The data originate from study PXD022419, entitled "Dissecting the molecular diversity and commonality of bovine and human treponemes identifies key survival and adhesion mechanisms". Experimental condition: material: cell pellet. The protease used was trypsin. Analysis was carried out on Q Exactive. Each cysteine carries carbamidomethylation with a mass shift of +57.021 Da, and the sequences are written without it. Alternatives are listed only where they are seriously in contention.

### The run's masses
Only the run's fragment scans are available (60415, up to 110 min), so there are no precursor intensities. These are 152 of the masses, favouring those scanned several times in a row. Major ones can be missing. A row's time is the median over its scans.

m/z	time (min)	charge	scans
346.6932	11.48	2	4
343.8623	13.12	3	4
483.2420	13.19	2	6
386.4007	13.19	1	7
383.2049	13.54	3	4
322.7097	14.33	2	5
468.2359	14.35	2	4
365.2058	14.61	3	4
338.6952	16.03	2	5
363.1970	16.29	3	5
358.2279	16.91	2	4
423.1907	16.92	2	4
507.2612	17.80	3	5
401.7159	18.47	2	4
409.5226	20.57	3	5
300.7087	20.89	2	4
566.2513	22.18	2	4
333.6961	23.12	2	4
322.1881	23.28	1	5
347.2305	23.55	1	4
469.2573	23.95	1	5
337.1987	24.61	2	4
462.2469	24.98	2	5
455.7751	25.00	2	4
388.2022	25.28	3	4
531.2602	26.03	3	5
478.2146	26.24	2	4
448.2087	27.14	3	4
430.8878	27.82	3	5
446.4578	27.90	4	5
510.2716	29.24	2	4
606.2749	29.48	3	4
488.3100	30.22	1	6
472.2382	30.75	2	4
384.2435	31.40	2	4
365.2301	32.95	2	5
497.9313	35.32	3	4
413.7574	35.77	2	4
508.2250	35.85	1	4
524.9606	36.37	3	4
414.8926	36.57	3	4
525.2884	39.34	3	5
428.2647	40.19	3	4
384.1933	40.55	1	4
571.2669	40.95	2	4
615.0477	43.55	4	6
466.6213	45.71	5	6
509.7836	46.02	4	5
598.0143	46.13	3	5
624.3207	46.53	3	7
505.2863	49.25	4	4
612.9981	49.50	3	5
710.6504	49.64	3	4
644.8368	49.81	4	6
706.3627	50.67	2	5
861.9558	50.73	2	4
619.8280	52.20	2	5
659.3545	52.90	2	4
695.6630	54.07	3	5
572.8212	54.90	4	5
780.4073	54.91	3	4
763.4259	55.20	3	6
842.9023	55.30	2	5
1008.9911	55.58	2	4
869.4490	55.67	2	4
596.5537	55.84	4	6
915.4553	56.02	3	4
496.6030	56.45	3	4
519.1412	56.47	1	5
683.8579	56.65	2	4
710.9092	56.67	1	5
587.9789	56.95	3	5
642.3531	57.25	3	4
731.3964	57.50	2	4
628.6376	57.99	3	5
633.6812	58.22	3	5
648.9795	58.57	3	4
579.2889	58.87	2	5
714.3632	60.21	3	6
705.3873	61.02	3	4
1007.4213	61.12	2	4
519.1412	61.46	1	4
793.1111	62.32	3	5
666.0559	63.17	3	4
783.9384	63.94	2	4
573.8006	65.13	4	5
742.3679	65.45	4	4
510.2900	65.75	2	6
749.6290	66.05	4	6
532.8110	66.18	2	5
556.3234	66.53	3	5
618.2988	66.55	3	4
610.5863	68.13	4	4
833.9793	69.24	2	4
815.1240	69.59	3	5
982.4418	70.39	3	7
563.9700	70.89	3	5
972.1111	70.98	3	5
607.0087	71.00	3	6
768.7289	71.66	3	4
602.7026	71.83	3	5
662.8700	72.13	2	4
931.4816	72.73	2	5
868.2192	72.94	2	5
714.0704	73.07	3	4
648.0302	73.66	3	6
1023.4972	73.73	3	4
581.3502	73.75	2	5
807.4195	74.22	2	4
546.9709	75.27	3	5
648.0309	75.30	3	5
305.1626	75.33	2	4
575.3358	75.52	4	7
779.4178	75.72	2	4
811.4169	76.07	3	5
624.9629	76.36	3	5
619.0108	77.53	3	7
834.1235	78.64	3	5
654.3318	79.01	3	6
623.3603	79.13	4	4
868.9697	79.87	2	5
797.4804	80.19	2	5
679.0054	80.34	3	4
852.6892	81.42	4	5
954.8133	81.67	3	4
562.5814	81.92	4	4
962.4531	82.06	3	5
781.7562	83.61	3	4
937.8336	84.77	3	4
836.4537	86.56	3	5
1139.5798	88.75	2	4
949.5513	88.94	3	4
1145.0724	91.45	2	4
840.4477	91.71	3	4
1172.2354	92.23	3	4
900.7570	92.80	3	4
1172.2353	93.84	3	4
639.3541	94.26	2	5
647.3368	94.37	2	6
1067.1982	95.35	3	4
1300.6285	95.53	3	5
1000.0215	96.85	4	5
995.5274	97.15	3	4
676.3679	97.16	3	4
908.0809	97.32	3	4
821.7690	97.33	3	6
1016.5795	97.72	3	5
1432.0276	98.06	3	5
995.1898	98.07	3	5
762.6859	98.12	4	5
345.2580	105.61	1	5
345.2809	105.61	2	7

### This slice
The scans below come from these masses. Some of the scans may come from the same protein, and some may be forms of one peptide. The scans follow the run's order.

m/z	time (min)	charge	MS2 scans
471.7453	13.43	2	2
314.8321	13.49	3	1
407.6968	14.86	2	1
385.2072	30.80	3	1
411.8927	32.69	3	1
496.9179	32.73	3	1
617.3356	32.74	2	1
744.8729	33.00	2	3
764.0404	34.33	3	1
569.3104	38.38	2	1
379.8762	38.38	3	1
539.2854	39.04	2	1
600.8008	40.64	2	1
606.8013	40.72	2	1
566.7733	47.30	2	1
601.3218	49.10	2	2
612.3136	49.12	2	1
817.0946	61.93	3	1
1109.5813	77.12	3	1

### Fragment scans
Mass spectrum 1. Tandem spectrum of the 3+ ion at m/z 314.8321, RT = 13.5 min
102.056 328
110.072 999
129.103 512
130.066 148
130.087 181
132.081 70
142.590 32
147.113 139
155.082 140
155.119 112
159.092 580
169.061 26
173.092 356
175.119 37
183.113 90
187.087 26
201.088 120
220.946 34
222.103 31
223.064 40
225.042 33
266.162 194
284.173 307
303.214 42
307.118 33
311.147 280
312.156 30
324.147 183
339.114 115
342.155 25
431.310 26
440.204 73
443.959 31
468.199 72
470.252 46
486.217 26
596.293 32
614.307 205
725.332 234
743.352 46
Assignments:
| m/z | ion |
|---|---|
| 102.056 | immonium E |
| 110.072 | immonium H |
| 129.103 | y(1)-H2O+ |
| 130.087 | y(1)-NH3+ |
| 142.590 | y(2)++ |
| 147.113 | y(1)+ |
| 159.092 | immonium W |
| 173.092 | AE-CO internal |
| 183.113 | b(2)-NH3+ |
| 201.088 | AE internal |
| 266.162 | y(2)-H2O+ |
| 284.173 | y(2)+ |
| 312.156 | b(3)-NH3+ |
| 324.147 | WH internal |
| 468.199 | GSWH internal |
| 470.252 | y(3)+ |
| 596.293 | y(5)-H2O+ |
| 614.307 | y(5)+ |
| 725.332 | y(6)-H2O+ |
| 743.352 | y(6)+ |
Putative peptide: KAEGSWHK - secure, 99%
Protein: DUF2147 domain-containing protein (FUT82_13195, A0A0B7GRJ3, Treponema phagedenis)

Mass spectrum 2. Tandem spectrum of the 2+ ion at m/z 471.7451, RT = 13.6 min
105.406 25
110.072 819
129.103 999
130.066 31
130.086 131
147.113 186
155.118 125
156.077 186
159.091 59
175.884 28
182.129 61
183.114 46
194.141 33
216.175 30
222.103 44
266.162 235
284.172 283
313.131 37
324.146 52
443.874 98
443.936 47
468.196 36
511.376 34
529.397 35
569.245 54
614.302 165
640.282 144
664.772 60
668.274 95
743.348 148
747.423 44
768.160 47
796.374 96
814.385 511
Same neutral mass as scan 1, at another charge and at about the same time. Shared peaks include that scan's y(1)+, y(2)+, y(5)+ and y(6)+.
Assignments:
| m/z | ion |
|---|---|
| 110.072 | immonium H |
| 129.103 | y(1)-H2O+ |
| 130.086 | y(1)-NH3+ |
| 147.113 | y(1)+ |
| 159.091 | immonium W |
| 182.129 | b(2)-H2O+ |
| 183.114 | b(2)-NH3+ |
| 266.162 | y(2)-H2O+ |
| 284.172 | y(2)+ |
| 324.146 | WH internal |
| 468.196 | GSWH internal |
| 614.302 | y(5)+ |
| 743.348 | y(6)+ |
| 796.374 | b(7)+ |
| 814.385 | y(7)+ |
Putative peptide: KAEGSWHK - secure, 99%
Protein: DUF2147 domain-containing protein (FUT82_13195, A0A0B7GRJ3, Treponema phagedenis)

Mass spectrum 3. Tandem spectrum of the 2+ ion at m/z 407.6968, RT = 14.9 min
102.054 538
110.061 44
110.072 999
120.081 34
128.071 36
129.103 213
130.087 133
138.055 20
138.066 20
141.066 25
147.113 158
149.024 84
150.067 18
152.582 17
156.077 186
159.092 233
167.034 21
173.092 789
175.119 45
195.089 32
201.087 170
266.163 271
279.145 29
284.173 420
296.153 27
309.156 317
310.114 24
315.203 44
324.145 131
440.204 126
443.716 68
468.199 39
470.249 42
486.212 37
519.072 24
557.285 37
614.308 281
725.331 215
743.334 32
Against scan 1, this peptide measures about 128.10 Da lighter. The peaks in common include that scan's y(1)+, y(2)+, y(3)+ and y(5)+.
Assignments:
| m/z | ion |
|---|---|
| 102.054 | immonium E |
| 110.072 | immonium H |
| 129.103 | y(1)-H2O+ |
| 130.087 | y(1)-NH3+ |
| 147.113 | y(1)+ |
| 159.092 | immonium W |
| 173.092 | a(2)+ |
| 201.087 | b(2)+ |
| 266.163 | y(2)-H2O+ |
| 279.145 | y(4)++ |
| 284.173 | y(2)+ |
| 296.153 | WH-CO internal |
| 324.145 | WH internal |
| 468.199 | GSWH internal |
| 470.249 | y(3)+ |
| 557.285 | y(4)+ |
| 614.308 | y(5)+ |
| 725.331 | y(6)-H2O+ |
Putative peptide: AEGSWHK - secure, 99%
Protein: DUF2147 domain-containing protein (FUT82_13195, A0A0B7GRJ3, Treponema phagedenis)

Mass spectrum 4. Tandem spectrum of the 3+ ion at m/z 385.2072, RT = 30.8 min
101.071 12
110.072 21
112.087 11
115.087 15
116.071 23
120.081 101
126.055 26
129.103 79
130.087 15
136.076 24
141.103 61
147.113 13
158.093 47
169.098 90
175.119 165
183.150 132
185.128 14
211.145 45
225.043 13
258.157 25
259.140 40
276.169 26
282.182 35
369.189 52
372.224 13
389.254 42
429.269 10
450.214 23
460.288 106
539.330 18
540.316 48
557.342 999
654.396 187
Assignments:
| m/z | ion |
|---|---|
| 101.071 | immonium Q |
| 112.087 | immonium R-NH3 |
| 120.081 | immonium F |
| 158.093 | y(1)-NH3+ |
| 175.119 | y(1)+ |
| 258.157 | b(2)-H2O+ |
| 259.140 | b(2)-NH3+ |
| 276.169 | b(2)+ |
| 450.214 | y(3)+ |
Putative peptide: FKVDTLQM[Oxidation]R - probable, 90%
Protein: DUF2147 domain-containing protein (FUT82_13195, A0A0B7GRJ3, Treponema phagedenis)
Likely also present: LPPALTR (2+, m/z 384.24): b(2)+ 211.145, y(3)+ 389.254, y(4)+ 460.288, y(5)+ 557.342, y(6)+ 654.396

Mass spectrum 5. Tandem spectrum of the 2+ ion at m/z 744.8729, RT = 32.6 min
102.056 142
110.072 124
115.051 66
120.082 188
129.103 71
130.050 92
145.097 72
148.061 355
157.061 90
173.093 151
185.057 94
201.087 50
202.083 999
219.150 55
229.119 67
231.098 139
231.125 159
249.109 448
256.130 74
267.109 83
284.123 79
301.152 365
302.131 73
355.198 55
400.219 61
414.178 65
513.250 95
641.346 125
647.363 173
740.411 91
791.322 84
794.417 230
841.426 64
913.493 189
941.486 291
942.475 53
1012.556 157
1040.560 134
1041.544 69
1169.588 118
Assignments:
| m/z | ion |
|---|---|
| 102.056 | immonium E |
| 110.072 | immonium H |
| 120.082 | immonium F |
| 130.050 | y(1)-H2O+ |
| 145.097 | AT-CO internal |
| 148.061 | y(1)+ |
| 173.093 | AT internal |
| 185.057 | b(2)-NH3+ |
| 201.087 | EA internal |
| 202.083 | b(2)+ |
| 229.119 | VE internal |
| 231.098 | y(2)-H2O+ |
| 249.109 | y(2)+ |
| 267.109 | HE internal |
| 284.123 | b(3)-NH3+ |
| 301.152 | b(3)+ |
| 400.219 | b(4)+ |
| 414.178 | HEF internal |
| 513.250 | HEFV internal |
| 647.363 | b(6)-H2O+ |
| 794.417 | b(7)+ |
| 913.493 | a(8)+ |
| 941.486 | b(8)+ |
| 1012.556 | a(9)+ |
| 1040.560 | b(9)+ |
| 1169.588 | b(10)+ |
Putative peptide: SNVVKHEFVEATE - secure, 99%
Protein: DUF2147 domain-containing protein (FUT82_13195, A0A0B7GRJ3, Treponema phagedenis)

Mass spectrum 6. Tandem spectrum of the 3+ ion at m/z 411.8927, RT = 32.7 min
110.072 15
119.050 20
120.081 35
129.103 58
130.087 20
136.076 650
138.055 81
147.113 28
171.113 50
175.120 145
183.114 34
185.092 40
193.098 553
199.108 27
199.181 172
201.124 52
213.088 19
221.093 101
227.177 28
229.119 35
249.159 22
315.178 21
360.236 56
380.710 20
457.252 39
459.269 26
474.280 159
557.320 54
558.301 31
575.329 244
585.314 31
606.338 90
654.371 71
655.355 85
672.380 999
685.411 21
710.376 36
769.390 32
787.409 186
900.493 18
Assignments:
| m/z | ion |
|---|---|
| 136.076 | immonium Y |
| 171.113 | PT-CO internal |
| 175.120 | y(1)+ |
| 185.092 | DP-CO internal |
| 193.098 | a(2)+ |
| 199.108 | PT internal |
| 199.181 | II-CO internal |
| 201.124 | ID-CO internal |
| 213.088 | DP internal |
| 221.093 | b(2)+ |
| 227.177 | II internal |
| 229.119 | ID internal |
| 360.236 | y(3)+ |
| 457.252 | y(4)-NH3+ |
| 474.280 | y(4)+ |
| 557.320 | y(5)-H2O+ |
| 558.301 | y(5)-NH3+ |
| 575.329 | y(5)+ |
| 654.371 | y(6)-H2O+ |
| 655.355 | y(6)-NH3+ |
| 672.380 | y(6)+ |
| 787.409 | y(7)+ |
| 900.493 | y(8)+ |
Putative peptide: GYIIDPTNGKR - secure, 99%
Protein: DUF2147 domain-containing protein (FUT82_13195, A0A0B7GRJ3, Treponema phagedenis)

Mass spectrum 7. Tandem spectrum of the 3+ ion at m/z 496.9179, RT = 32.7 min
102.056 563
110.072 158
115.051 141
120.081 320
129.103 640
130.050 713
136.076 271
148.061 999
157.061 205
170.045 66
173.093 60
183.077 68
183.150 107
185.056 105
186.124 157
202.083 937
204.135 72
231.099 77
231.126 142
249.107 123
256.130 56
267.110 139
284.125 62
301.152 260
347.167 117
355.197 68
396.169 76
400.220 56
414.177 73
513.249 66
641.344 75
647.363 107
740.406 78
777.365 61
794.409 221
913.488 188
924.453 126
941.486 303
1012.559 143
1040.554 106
The same neutral mass as scan 5, in a different charge state and at about the same time. Recurring here: that scan's b(2)+, b(3)+, b(4)+, b(7)+, b(8)+, b(9)+, y(1)+ and y(2)+.
Assignments:
| m/z | ion |
|---|---|
| 102.056 | immonium E |
| 110.072 | immonium H |
| 120.081 | immonium F |
| 130.050 | y(1)-H2O+ |
| 148.061 | y(1)+ |
| 173.093 | AT internal |
| 185.056 | b(2)-NH3+ |
| 202.083 | b(2)+ |
| 231.099 | y(2)-H2O+ |
| 249.107 | y(2)+ |
| 267.110 | HE internal |
| 284.125 | b(3)-NH3+ |
| 301.152 | b(3)+ |
| 396.169 | HEF-H2O internal |
| 400.220 | b(4)+ |
| 414.177 | HEF internal |
| 513.249 | HEFV internal |
| 647.363 | b(6)-H2O+ |
| 794.409 | b(7)+ |
| 913.488 | a(8)+ |
| 924.453 | b(8)-NH3+ |
| 941.486 | b(8)+ |
| 1012.559 | a(9)+ |
| 1040.554 | b(9)+ |
Putative peptide: SNVVKHEFVEATE - secure, 99%
Protein: DUF2147 domain-containing protein (FUT82_13195, A0A0B7GRJ3, Treponema phagedenis)

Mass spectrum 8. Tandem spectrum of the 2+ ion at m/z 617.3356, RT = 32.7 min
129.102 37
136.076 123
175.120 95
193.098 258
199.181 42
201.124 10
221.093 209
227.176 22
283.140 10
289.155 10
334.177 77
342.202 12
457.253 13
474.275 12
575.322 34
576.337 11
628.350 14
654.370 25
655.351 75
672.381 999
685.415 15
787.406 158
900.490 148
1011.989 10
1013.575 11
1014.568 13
Same neutral mass as scan 6, at another charge and at about the same time. Recurring here: scan 6's b(2)+, y(1)+, y(4)+, y(5)+, y(6)+, y(7)+ and y(8)+.
Assignments:
| m/z | ion |
|---|---|
| 136.076 | immonium Y |
| 175.120 | y(1)+ |
| 193.098 | a(2)+ |
| 199.181 | II-CO internal |
| 221.093 | b(2)+ |
| 227.176 | II internal |
| 334.177 | b(3)+ |
| 342.202 | IID internal |
| 457.253 | y(4)-NH3+ |
| 474.275 | y(4)+ |
| 575.322 | y(5)+ |
| 654.370 | y(6)-H2O+ |
| 655.351 | y(6)-NH3+ |
| 672.381 | y(6)+ |
| 787.406 | y(7)+ |
| 900.490 | y(8)+ |
| 1013.575 | y(9)+ |
Putative peptide: GYIIDPTNGKR - secure, 99%
Protein: DUF2147 domain-containing protein (FUT82_13195, A0A0B7GRJ3, Treponema phagedenis)

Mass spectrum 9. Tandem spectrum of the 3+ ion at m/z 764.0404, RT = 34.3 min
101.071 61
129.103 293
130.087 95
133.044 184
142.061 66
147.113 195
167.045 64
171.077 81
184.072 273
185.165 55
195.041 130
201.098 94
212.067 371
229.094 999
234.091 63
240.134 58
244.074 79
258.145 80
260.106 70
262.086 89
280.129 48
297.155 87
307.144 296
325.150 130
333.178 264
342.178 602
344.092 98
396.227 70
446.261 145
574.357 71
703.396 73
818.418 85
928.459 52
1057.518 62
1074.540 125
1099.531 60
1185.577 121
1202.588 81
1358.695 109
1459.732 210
Assignments:
| m/z | ion |
|---|---|
| 101.071 | immonium Q |
| 129.103 | y(1)-H2O+ |
| 130.087 | y(1)-NH3+ |
| 133.044 | immonium C(cam) |
| 147.113 | y(1)+ |
| 201.098 | a(2)+ |
| 212.067 | b(2)-NH3+ |
| 229.094 | b(2)+ |
| 234.091 | CT-CO internal |
| 244.074 | CT-H2O internal |
| 258.145 | y(2)-H2O+ |
| 260.106 | VC internal |
| 262.086 | CT internal |
| 325.150 | b(3)-NH3+ |
| 333.178 | y(3)+ |
| 342.178 | b(3)+ |
| 446.261 | y(4)+ |
| 574.357 | y(5)+ |
| 703.396 | y(6)+ |
| 818.418 | y(7)+ |
| 928.459 | y(8)-H2O+ |
| 1057.518 | y(9)-NH3+ |
| 1074.540 | y(9)+ |
| 1185.577 | y(10)-NH3+ |
| 1202.588 | y(10)+ |
| 1358.695 | y(12)+ |
| 1459.732 | y(13)+ |
Putative peptide: NNLVCTETGVQQQDEKIGEK - secure, 99%
Protein: Sodium/glutamate symporter (gltS, A0A0B7GUP9, Treponema phagedenis)

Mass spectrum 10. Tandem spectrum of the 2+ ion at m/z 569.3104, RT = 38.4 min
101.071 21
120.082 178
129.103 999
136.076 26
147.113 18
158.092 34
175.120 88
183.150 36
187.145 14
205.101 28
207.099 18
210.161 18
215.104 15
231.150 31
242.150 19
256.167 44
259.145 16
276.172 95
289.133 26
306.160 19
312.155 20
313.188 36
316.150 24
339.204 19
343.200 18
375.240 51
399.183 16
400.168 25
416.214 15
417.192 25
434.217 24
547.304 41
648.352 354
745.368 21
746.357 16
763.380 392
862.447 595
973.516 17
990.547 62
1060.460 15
Compared with scan 4, this peptide measures about 15.99 Da lighter. Recurring here: that scan's b(2)+ and y(1)+. Moved by the same mass: that scan's y(3)+ to 434.217.
Assignments:
| m/z | ion |
|---|---|
| 101.071 | immonium Q |
| 120.082 | immonium F |
| 158.092 | y(1)-NH3+ |
| 175.120 | y(1)+ |
| 215.104 | VD internal |
| 242.150 | LQ internal |
| 259.145 | b(2)-NH3+ |
| 276.172 | b(2)+ |
| 289.133 | y(2)-NH3+ |
| 306.160 | y(2)+ |
| 316.150 | VDT internal |
| 343.200 | KVD internal |
| 375.240 | b(3)+ |
| 417.192 | y(3)-NH3+ |
| 434.217 | y(3)+ |
| 547.304 | y(4)+ |
| 648.352 | y(5)+ |
| 745.368 | y(6)-H2O+ |
| 746.357 | y(6)-NH3+ |
| 763.380 | y(6)+ |
| 862.447 | y(7)+ |
| 973.516 | y(8)-NH3+ |
| 990.547 | y(8)+ |
Putative peptide: FKVDTLQMR - secure, 99%
Protein: DUF2147 domain-containing protein (FUT82_13195, A0A0B7GRJ3, Treponema phagedenis)

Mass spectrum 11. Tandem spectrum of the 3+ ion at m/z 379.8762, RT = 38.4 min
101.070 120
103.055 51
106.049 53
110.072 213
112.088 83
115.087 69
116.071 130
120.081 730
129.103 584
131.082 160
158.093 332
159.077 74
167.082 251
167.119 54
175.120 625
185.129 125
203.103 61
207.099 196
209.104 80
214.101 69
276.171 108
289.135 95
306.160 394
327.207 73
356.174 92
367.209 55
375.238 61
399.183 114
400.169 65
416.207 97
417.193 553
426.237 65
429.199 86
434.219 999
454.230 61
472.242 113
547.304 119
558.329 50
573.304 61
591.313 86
The same neutral mass as scan 10, in a different charge state and at about the same time. The peaks in common include that scan's b(2)+, b(3)+, y(1)+, y(2)+, y(3)+ and y(4)+.
Assignments:
| m/z | ion |
|---|---|
| 101.070 | immonium Q |
| 112.088 | immonium R-NH3 |
| 120.081 | immonium F |
| 158.093 | y(1)-NH3+ |
| 175.120 | y(1)+ |
| 276.171 | b(2)+ |
| 289.135 | y(2)-NH3+ |
| 306.160 | y(2)+ |
| 375.238 | b(3)+ |
| 416.207 | y(3)-H2O+ |
| 417.193 | y(3)-NH3+ |
| 434.219 | y(3)+ |
| 547.304 | y(4)+ |
| 573.304 | b(5)-H2O+ |
| 591.313 | b(5)+ |
Putative peptide: FKVDTLQMR - secure, 98%
Protein: DUF2147 domain-containing protein (FUT82_13195, A0A0B7GRJ3, Treponema phagedenis)

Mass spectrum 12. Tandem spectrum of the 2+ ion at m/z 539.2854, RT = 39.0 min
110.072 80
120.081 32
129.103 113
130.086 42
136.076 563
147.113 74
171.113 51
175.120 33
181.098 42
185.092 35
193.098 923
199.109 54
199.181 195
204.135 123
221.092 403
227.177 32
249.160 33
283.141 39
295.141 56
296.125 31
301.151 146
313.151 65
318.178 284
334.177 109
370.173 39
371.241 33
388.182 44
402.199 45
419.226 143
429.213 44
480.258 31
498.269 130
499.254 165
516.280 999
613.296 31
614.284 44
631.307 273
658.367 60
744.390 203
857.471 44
Relative to scan 6, the neutral mass is about 156.10 Da lighter. Shared peaks include scan 6's b(2)+. Shifted by that mass: scan 6's y(3)+ to 204.135 (y(2)+ here), y(4)+ to 318.178 (y(3)+ here), y(5)+ to 419.226 (y(4)+ here), y(6)+ to 516.280 (y(5)+ here), y(7)+ to 631.307 (y(6)+ here).
Assignments:
| m/z | ion |
|---|---|
| 129.103 | y(1)-H2O+ |
| 130.086 | y(1)-NH3+ |
| 136.076 | immonium Y |
| 147.113 | y(1)+ |
| 171.113 | PT-CO internal |
| 181.098 | PT-H2O internal |
| 193.098 | a(2)+ |
| 199.109 | PT internal |
| 199.181 | II-CO internal |
| 204.135 | y(2)+ |
| 221.092 | b(2)+ |
| 227.177 | II internal |
| 295.141 | PTN-H2O internal |
| 301.151 | y(3)-NH3+ |
| 313.151 | PTN internal |
| 318.178 | y(3)+ |
| 334.177 | b(3)+ |
| 370.173 | PTNG internal |
| 402.199 | y(4)-NH3+ |
| 419.226 | y(4)+ |
| 498.269 | y(5)-H2O+ |
| 499.254 | y(5)-NH3+ |
| 516.280 | y(5)+ |
| 613.296 | y(6)-H2O+ |
| 614.284 | y(6)-NH3+ |
| 631.307 | y(6)+ |
| 744.390 | y(7)+ |
| 857.471 | y(8)+ |
Putative peptide: GYIIDPTNGK - secure, 99%
Protein: DUF2147 domain-containing protein (FUT82_13195, A0A0B7GRJ3, Treponema phagedenis)

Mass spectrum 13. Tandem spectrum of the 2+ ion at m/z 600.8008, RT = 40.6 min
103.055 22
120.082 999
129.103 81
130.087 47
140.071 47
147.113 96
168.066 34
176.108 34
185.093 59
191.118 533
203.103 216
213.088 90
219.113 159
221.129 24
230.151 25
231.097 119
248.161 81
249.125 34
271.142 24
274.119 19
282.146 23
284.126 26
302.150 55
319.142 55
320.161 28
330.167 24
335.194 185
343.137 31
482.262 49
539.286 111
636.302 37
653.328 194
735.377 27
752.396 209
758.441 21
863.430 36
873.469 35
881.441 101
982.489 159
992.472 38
Assignments:
| m/z | ion |
|---|---|
| 120.082 | immonium F |
| 129.103 | y(1)-H2O+ |
| 130.087 | y(1)-NH3+ |
| 147.113 | y(1)+ |
| 191.118 | a(2)+ |
| 203.103 | TE-CO internal |
| 213.088 | TE-H2O internal |
| 219.113 | b(2)+ |
| 221.129 | FT-CO internal |
| 230.151 | y(2)-H2O+ |
| 231.097 | TE internal |
| 248.161 | y(2)+ |
| 249.125 | FT internal |
| 271.142 | VNG internal |
| 302.150 | b(3)-H2O+ |
| 319.142 | NGF internal |
| 320.161 | b(3)+ |
| 330.167 | TEV internal |
| 335.194 | y(3)+ |
| 482.262 | y(4)+ |
| 539.286 | y(5)+ |
| 636.302 | y(6)-NH3+ |
| 653.328 | y(6)+ |
| 752.396 | y(7)+ |
| 863.430 | y(8)-H2O+ |
| 881.441 | y(8)+ |
| 982.489 | y(9)+ |
Putative peptide: AFTEVNGFSTK - secure, 99%
Protein: Sodium/glutamate symporter (gltS, A0A0B7GUP9, Treponema phagedenis)

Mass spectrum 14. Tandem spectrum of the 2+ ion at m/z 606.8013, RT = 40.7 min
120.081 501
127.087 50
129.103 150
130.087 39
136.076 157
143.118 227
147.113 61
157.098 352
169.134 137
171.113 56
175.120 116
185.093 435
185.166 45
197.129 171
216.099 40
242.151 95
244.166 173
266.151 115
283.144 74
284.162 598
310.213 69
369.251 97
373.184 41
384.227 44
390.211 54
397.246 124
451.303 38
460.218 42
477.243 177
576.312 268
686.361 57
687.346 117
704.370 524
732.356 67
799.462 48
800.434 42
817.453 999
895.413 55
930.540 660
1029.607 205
Assignments:
| m/z | ion |
|---|---|
| 120.081 | immonium F |
| 129.103 | y(1)-H2O+ |
| 130.087 | y(1)-NH3+ |
| 136.076 | immonium Y |
| 143.118 | a(2)+ |
| 147.113 | y(1)+ |
| 171.113 | b(2)+ |
| 244.166 | y(2)+ |
| 384.227 | y(4)-H2O+ |
| 732.356 | y(7)+ |
| 895.413 | y(8)+ |
Putative peptide: GIFYNTDGTPK - secure, 99%
Protein: a variant or close relative of Dicarboxylate/amino acid:cation symporter (HMPREF9195_02032, A0AA87NQA9, Treponema medium)
Likely also present: SPVILQVSSGAR (2+, m/z 607.35): y(1)+ 175.120, b(2)+ 185.093, b(3)+ 284.162, y(4)+ 390.211, b(4)+ 397.246, y(5)+ 477.243, y(6)+ 576.312, y(7)+ 704.370, y(8)+ 817.453, y(9)+ 930.540, y(10)+ 1029.607

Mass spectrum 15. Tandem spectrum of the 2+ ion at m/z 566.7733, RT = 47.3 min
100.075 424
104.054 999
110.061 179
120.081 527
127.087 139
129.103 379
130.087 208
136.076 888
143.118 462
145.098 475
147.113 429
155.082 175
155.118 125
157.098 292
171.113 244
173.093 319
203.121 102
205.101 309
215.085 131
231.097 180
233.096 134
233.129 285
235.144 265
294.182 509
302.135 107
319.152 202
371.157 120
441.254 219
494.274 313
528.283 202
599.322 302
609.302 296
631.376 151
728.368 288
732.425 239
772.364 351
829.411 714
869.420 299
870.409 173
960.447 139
Assignments:
| m/z | ion |
|---|---|
| 104.054 | immonium M |
| 120.081 | immonium F |
| 129.103 | y(1)-H2O+ |
| 130.087 | y(1)-NH3+ |
| 145.098 | a(2)+ |
| 147.113 | y(1)+ |
| 155.082 | b(2)-H2O+ |
| 173.093 | b(2)+ |
| 205.101 | TM-CO internal |
| 215.085 | TM-H2O internal |
| 231.097 | TE internal |
| 233.096 | TM internal |
| 294.182 | y(2)+ |
| 302.135 | TEA internal |
| 441.254 | y(3)+ |
| 528.283 | y(4)+ |
| 599.322 | y(5)+ |
| 728.368 | y(6)+ |
| 829.411 | y(7)+ |
| 960.447 | y(8)+ |
Putative peptide: ATMTEASFFK - secure, 99%
Protein: Sodium/glutamate symporter (gltS, A0A0B7GUP9, Treponema phagedenis)

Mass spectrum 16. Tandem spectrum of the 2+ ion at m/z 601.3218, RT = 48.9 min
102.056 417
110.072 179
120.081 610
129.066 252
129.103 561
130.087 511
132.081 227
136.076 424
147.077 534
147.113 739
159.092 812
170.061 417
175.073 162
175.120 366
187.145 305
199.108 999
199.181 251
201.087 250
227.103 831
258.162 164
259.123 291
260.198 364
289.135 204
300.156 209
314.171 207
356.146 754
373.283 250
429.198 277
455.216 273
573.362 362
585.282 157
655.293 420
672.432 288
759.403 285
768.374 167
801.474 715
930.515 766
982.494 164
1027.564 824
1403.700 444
Assignments:
| m/z | ion |
|---|---|
| 102.056 | immonium E |
| 129.103 | y(1)-H2O+ |
| 130.087 | y(1)-NH3+ |
| 147.077 | a(2)+ |
| 147.113 | y(1)+ |
| 175.073 | b(2)+ |
| 260.198 | y(2)+ |
| 300.156 | EVA internal |
| 314.171 | AEL internal |
| 356.146 | PEE internal |
| 373.283 | y(3)+ |
| 429.198 | EEVA internal |
| 455.216 | PEEV internal |
| 573.362 | y(5)+ |
| 655.293 | PEEVAE internal |
| 672.432 | y(6)+ |
| 801.474 | y(7)+ |
| 930.515 | y(8)+ |
| 1027.564 | y(9)+ |
Putative peptide: SSPEEVAELIK - secure, 99%
Protein: DUF2147 domain-containing protein (FUT82_13195, A0A0B7GRJ3, Treponema phagedenis)

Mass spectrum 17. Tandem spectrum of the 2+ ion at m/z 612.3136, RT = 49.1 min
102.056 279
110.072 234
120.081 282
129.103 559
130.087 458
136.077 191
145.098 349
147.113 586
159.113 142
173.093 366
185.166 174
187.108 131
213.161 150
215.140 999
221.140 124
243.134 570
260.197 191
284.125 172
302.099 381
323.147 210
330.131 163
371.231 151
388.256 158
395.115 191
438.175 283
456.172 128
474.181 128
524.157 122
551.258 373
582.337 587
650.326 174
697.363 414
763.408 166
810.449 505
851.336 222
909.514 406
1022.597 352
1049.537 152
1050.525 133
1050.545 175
Assignments:
| m/z | ion |
|---|---|
| 102.056 | immonium E |
| 129.103 | y(1)-H2O+ |
| 130.087 | y(1)-NH3+ |
| 147.113 | y(1)+ |
| 260.197 | y(2)+ |
| 851.336 | b(8)+ |
| 1049.537 | y(9)+ |
| 1050.545 | y(9)+ iso1 |
Putative peptide: SSPEEVAELIK plus a sodium ion in place of a proton (+21.982 Da), site not determined - uncertain, 40%
Protein: DUF2147 domain-containing protein (FUT82_13195, A0A0B7GRJ3, Treponema phagedenis), if the peptide is right

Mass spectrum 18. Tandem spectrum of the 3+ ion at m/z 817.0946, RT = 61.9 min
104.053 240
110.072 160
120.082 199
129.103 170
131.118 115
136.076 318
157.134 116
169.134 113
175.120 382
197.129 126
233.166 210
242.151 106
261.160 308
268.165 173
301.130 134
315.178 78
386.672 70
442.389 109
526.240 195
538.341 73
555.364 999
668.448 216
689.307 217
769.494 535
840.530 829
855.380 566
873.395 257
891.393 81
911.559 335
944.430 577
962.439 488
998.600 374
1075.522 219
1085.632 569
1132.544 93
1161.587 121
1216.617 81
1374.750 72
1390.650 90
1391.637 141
Assignments:
| m/z | ion |
|---|---|
| 104.053 | immonium M |
| 110.072 | immonium H |
| 136.076 | immonium Y |
| 169.134 | PV-CO internal |
| 175.120 | y(1)+ |
| 197.129 | PV internal |
| 242.151 | AIG internal |
| 268.165 | PVA internal |
| 301.130 | b(2)+ |
| 386.672 | b(7)-H2O++ |
| 526.240 | b(5)+ |
| 538.341 | y(5)-NH3+ |
| 555.364 | y(5)+ |
| 668.448 | y(6)+ |
| 689.307 | b(6)+ |
| 769.494 | y(7)+ |
| 840.530 | y(8)+ |
| 873.395 | b(8)-H2O+ |
| 891.393 | b(8)+ |
| 911.559 | y(9)+ |
| 944.430 | b(9)-H2O+ |
| 962.439 | b(9)+ |
| 998.600 | y(10)+ |
| 1075.522 | b(10)+ |
| 1085.632 | y(11)+ |
| 1132.544 | b(11)+ |
| 1374.750 | y(14)+ |
Putative peptide: HYGPAYTTAIGTMSSAATLPVALR - secure, 99%
Protein: a variant or close relative of Dicarboxylate/amino acid:cation symporter (HMPREF9195_02032, A0AA87NQA9, Treponema medium)

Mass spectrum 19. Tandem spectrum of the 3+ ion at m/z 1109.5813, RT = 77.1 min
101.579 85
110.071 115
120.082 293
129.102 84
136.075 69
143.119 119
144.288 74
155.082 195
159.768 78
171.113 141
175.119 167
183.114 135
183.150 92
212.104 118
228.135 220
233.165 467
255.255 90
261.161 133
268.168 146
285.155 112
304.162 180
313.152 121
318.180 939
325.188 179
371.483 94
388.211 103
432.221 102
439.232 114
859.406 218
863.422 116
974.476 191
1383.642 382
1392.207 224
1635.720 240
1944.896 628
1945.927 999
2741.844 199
Assignments:
| m/z | ion |
|---|---|
| 110.071 | immonium H |
| 120.082 | immonium F |
| 136.075 | immonium Y |
| 143.119 | GL-CO internal |
| 155.082 | PG internal |
| 171.113 | GL internal |
| 175.119 | y(1)+ |
| 212.104 | NP internal |
| 228.135 | LN internal |
| 233.165 | a(2)+ |
| 261.161 | b(2)+ |
| 268.168 | PGI internal |
| 285.155 | GLN internal |
| 304.162 | y(2)+ |
| 318.180 | b(3)+ |
| 325.188 | LNP internal |
| 432.221 | y(7)++ |
| 859.406 | y(17)-H2O++ |
| 863.422 | y(7)+ |
| 1383.642 | y(13)+ |
| 1945.927 | y(19)+ |
Putative peptide: IFGLNPGIGLAAGSIPLTGGHGTSGAFGPYLEER - uncertain, 60%
Protein: Sodium/glutamate symporter (gltS, A0A0B7GUP9, Treponema phagedenis), if the peptide is right

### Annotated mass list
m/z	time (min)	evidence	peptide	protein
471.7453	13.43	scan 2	KAEGSWHK	DUF2147 domain-containing protein (A0A0B7GRJ3)
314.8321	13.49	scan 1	KAEGSWHK	DUF2147 domain-containing protein (A0A0B7GRJ3)
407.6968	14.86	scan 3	AEGSWHK	DUF2147 domain-containing protein (A0A0B7GRJ3)
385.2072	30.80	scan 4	FKVDTLQM[Oxidation]R	DUF2147 domain-containing protein (A0A0B7GRJ3)
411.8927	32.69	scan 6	GYIIDPTNGKR	DUF2147 domain-containing protein (A0A0B7GRJ3)
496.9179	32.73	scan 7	SNVVKHEFVEATE	DUF2147 domain-containing protein (A0A0B7GRJ3)
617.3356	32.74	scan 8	GYIIDPTNGKR	DUF2147 domain-containing protein (A0A0B7GRJ3)
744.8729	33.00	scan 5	SNVVKHEFVEATE	DUF2147 domain-containing protein (A0A0B7GRJ3)
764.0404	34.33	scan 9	NNLVCTETGVQQQDEKIGEK	gltS
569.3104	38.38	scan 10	FKVDTLQMR	DUF2147 domain-containing protein (A0A0B7GRJ3)
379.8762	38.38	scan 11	FKVDTLQMR	DUF2147 domain-containing protein (A0A0B7GRJ3)
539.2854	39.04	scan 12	GYIIDPTNGK	DUF2147 domain-containing protein (A0A0B7GRJ3)
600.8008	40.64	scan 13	AFTEVNGFSTK	gltS
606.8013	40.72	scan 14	GIFYNTDGTPK	a variant or close relative of Dicarboxylate/amino acid:cation symporter (A0AA87NQA9)
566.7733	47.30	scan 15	ATMTEASFFK	gltS
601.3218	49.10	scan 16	SSPEEVAELIK	DUF2147 domain-containing protein (A0A0B7GRJ3)
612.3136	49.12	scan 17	SSPEEVAELIK with a sodium ion in place of a proton (+21.982 Da); the site is not settled (only a guess)	DUF2147 domain-containing protein (A0A0B7GRJ3), if the peptide is right
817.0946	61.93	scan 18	HYGPAYTTAIGTMSSAATLPVALR	a variant or close relative of Dicarboxylate/amino acid:cation symporter (A0AA87NQA9)
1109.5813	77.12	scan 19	IFGLNPGIGLAAGSIPLTGGHGTSGAFGPYLEER (uncertain)	gltS, if the peptide is right

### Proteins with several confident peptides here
- Scans 1, 2, 3, 4, 5, 6, 7, 8, 10, 11, 12 and 16: 7 peptides of DUF2147 domain-containing protein (FUT82_13195, A0A0B7GRJ3, Treponema phagedenis). These scans cover residues 100-118, 133-141 and 157-180 of its 180 residues. Scan 17 may belong here too.
- Scans 9, 13 and 15: 3 peptides of Sodium/glutamate symporter (gltS, A0A0B7GUP9, Treponema phagedenis). These scans cover residues 187-216 and 355-365 of its 395 residues. Scan 19 may belong here too.
- Scans 14 and 18: 2 peptides of Dicarboxylate/amino acid:cation symporter (HMPREF9195_02032, A0AA87NQA9, Treponema medium) or of its close relatives.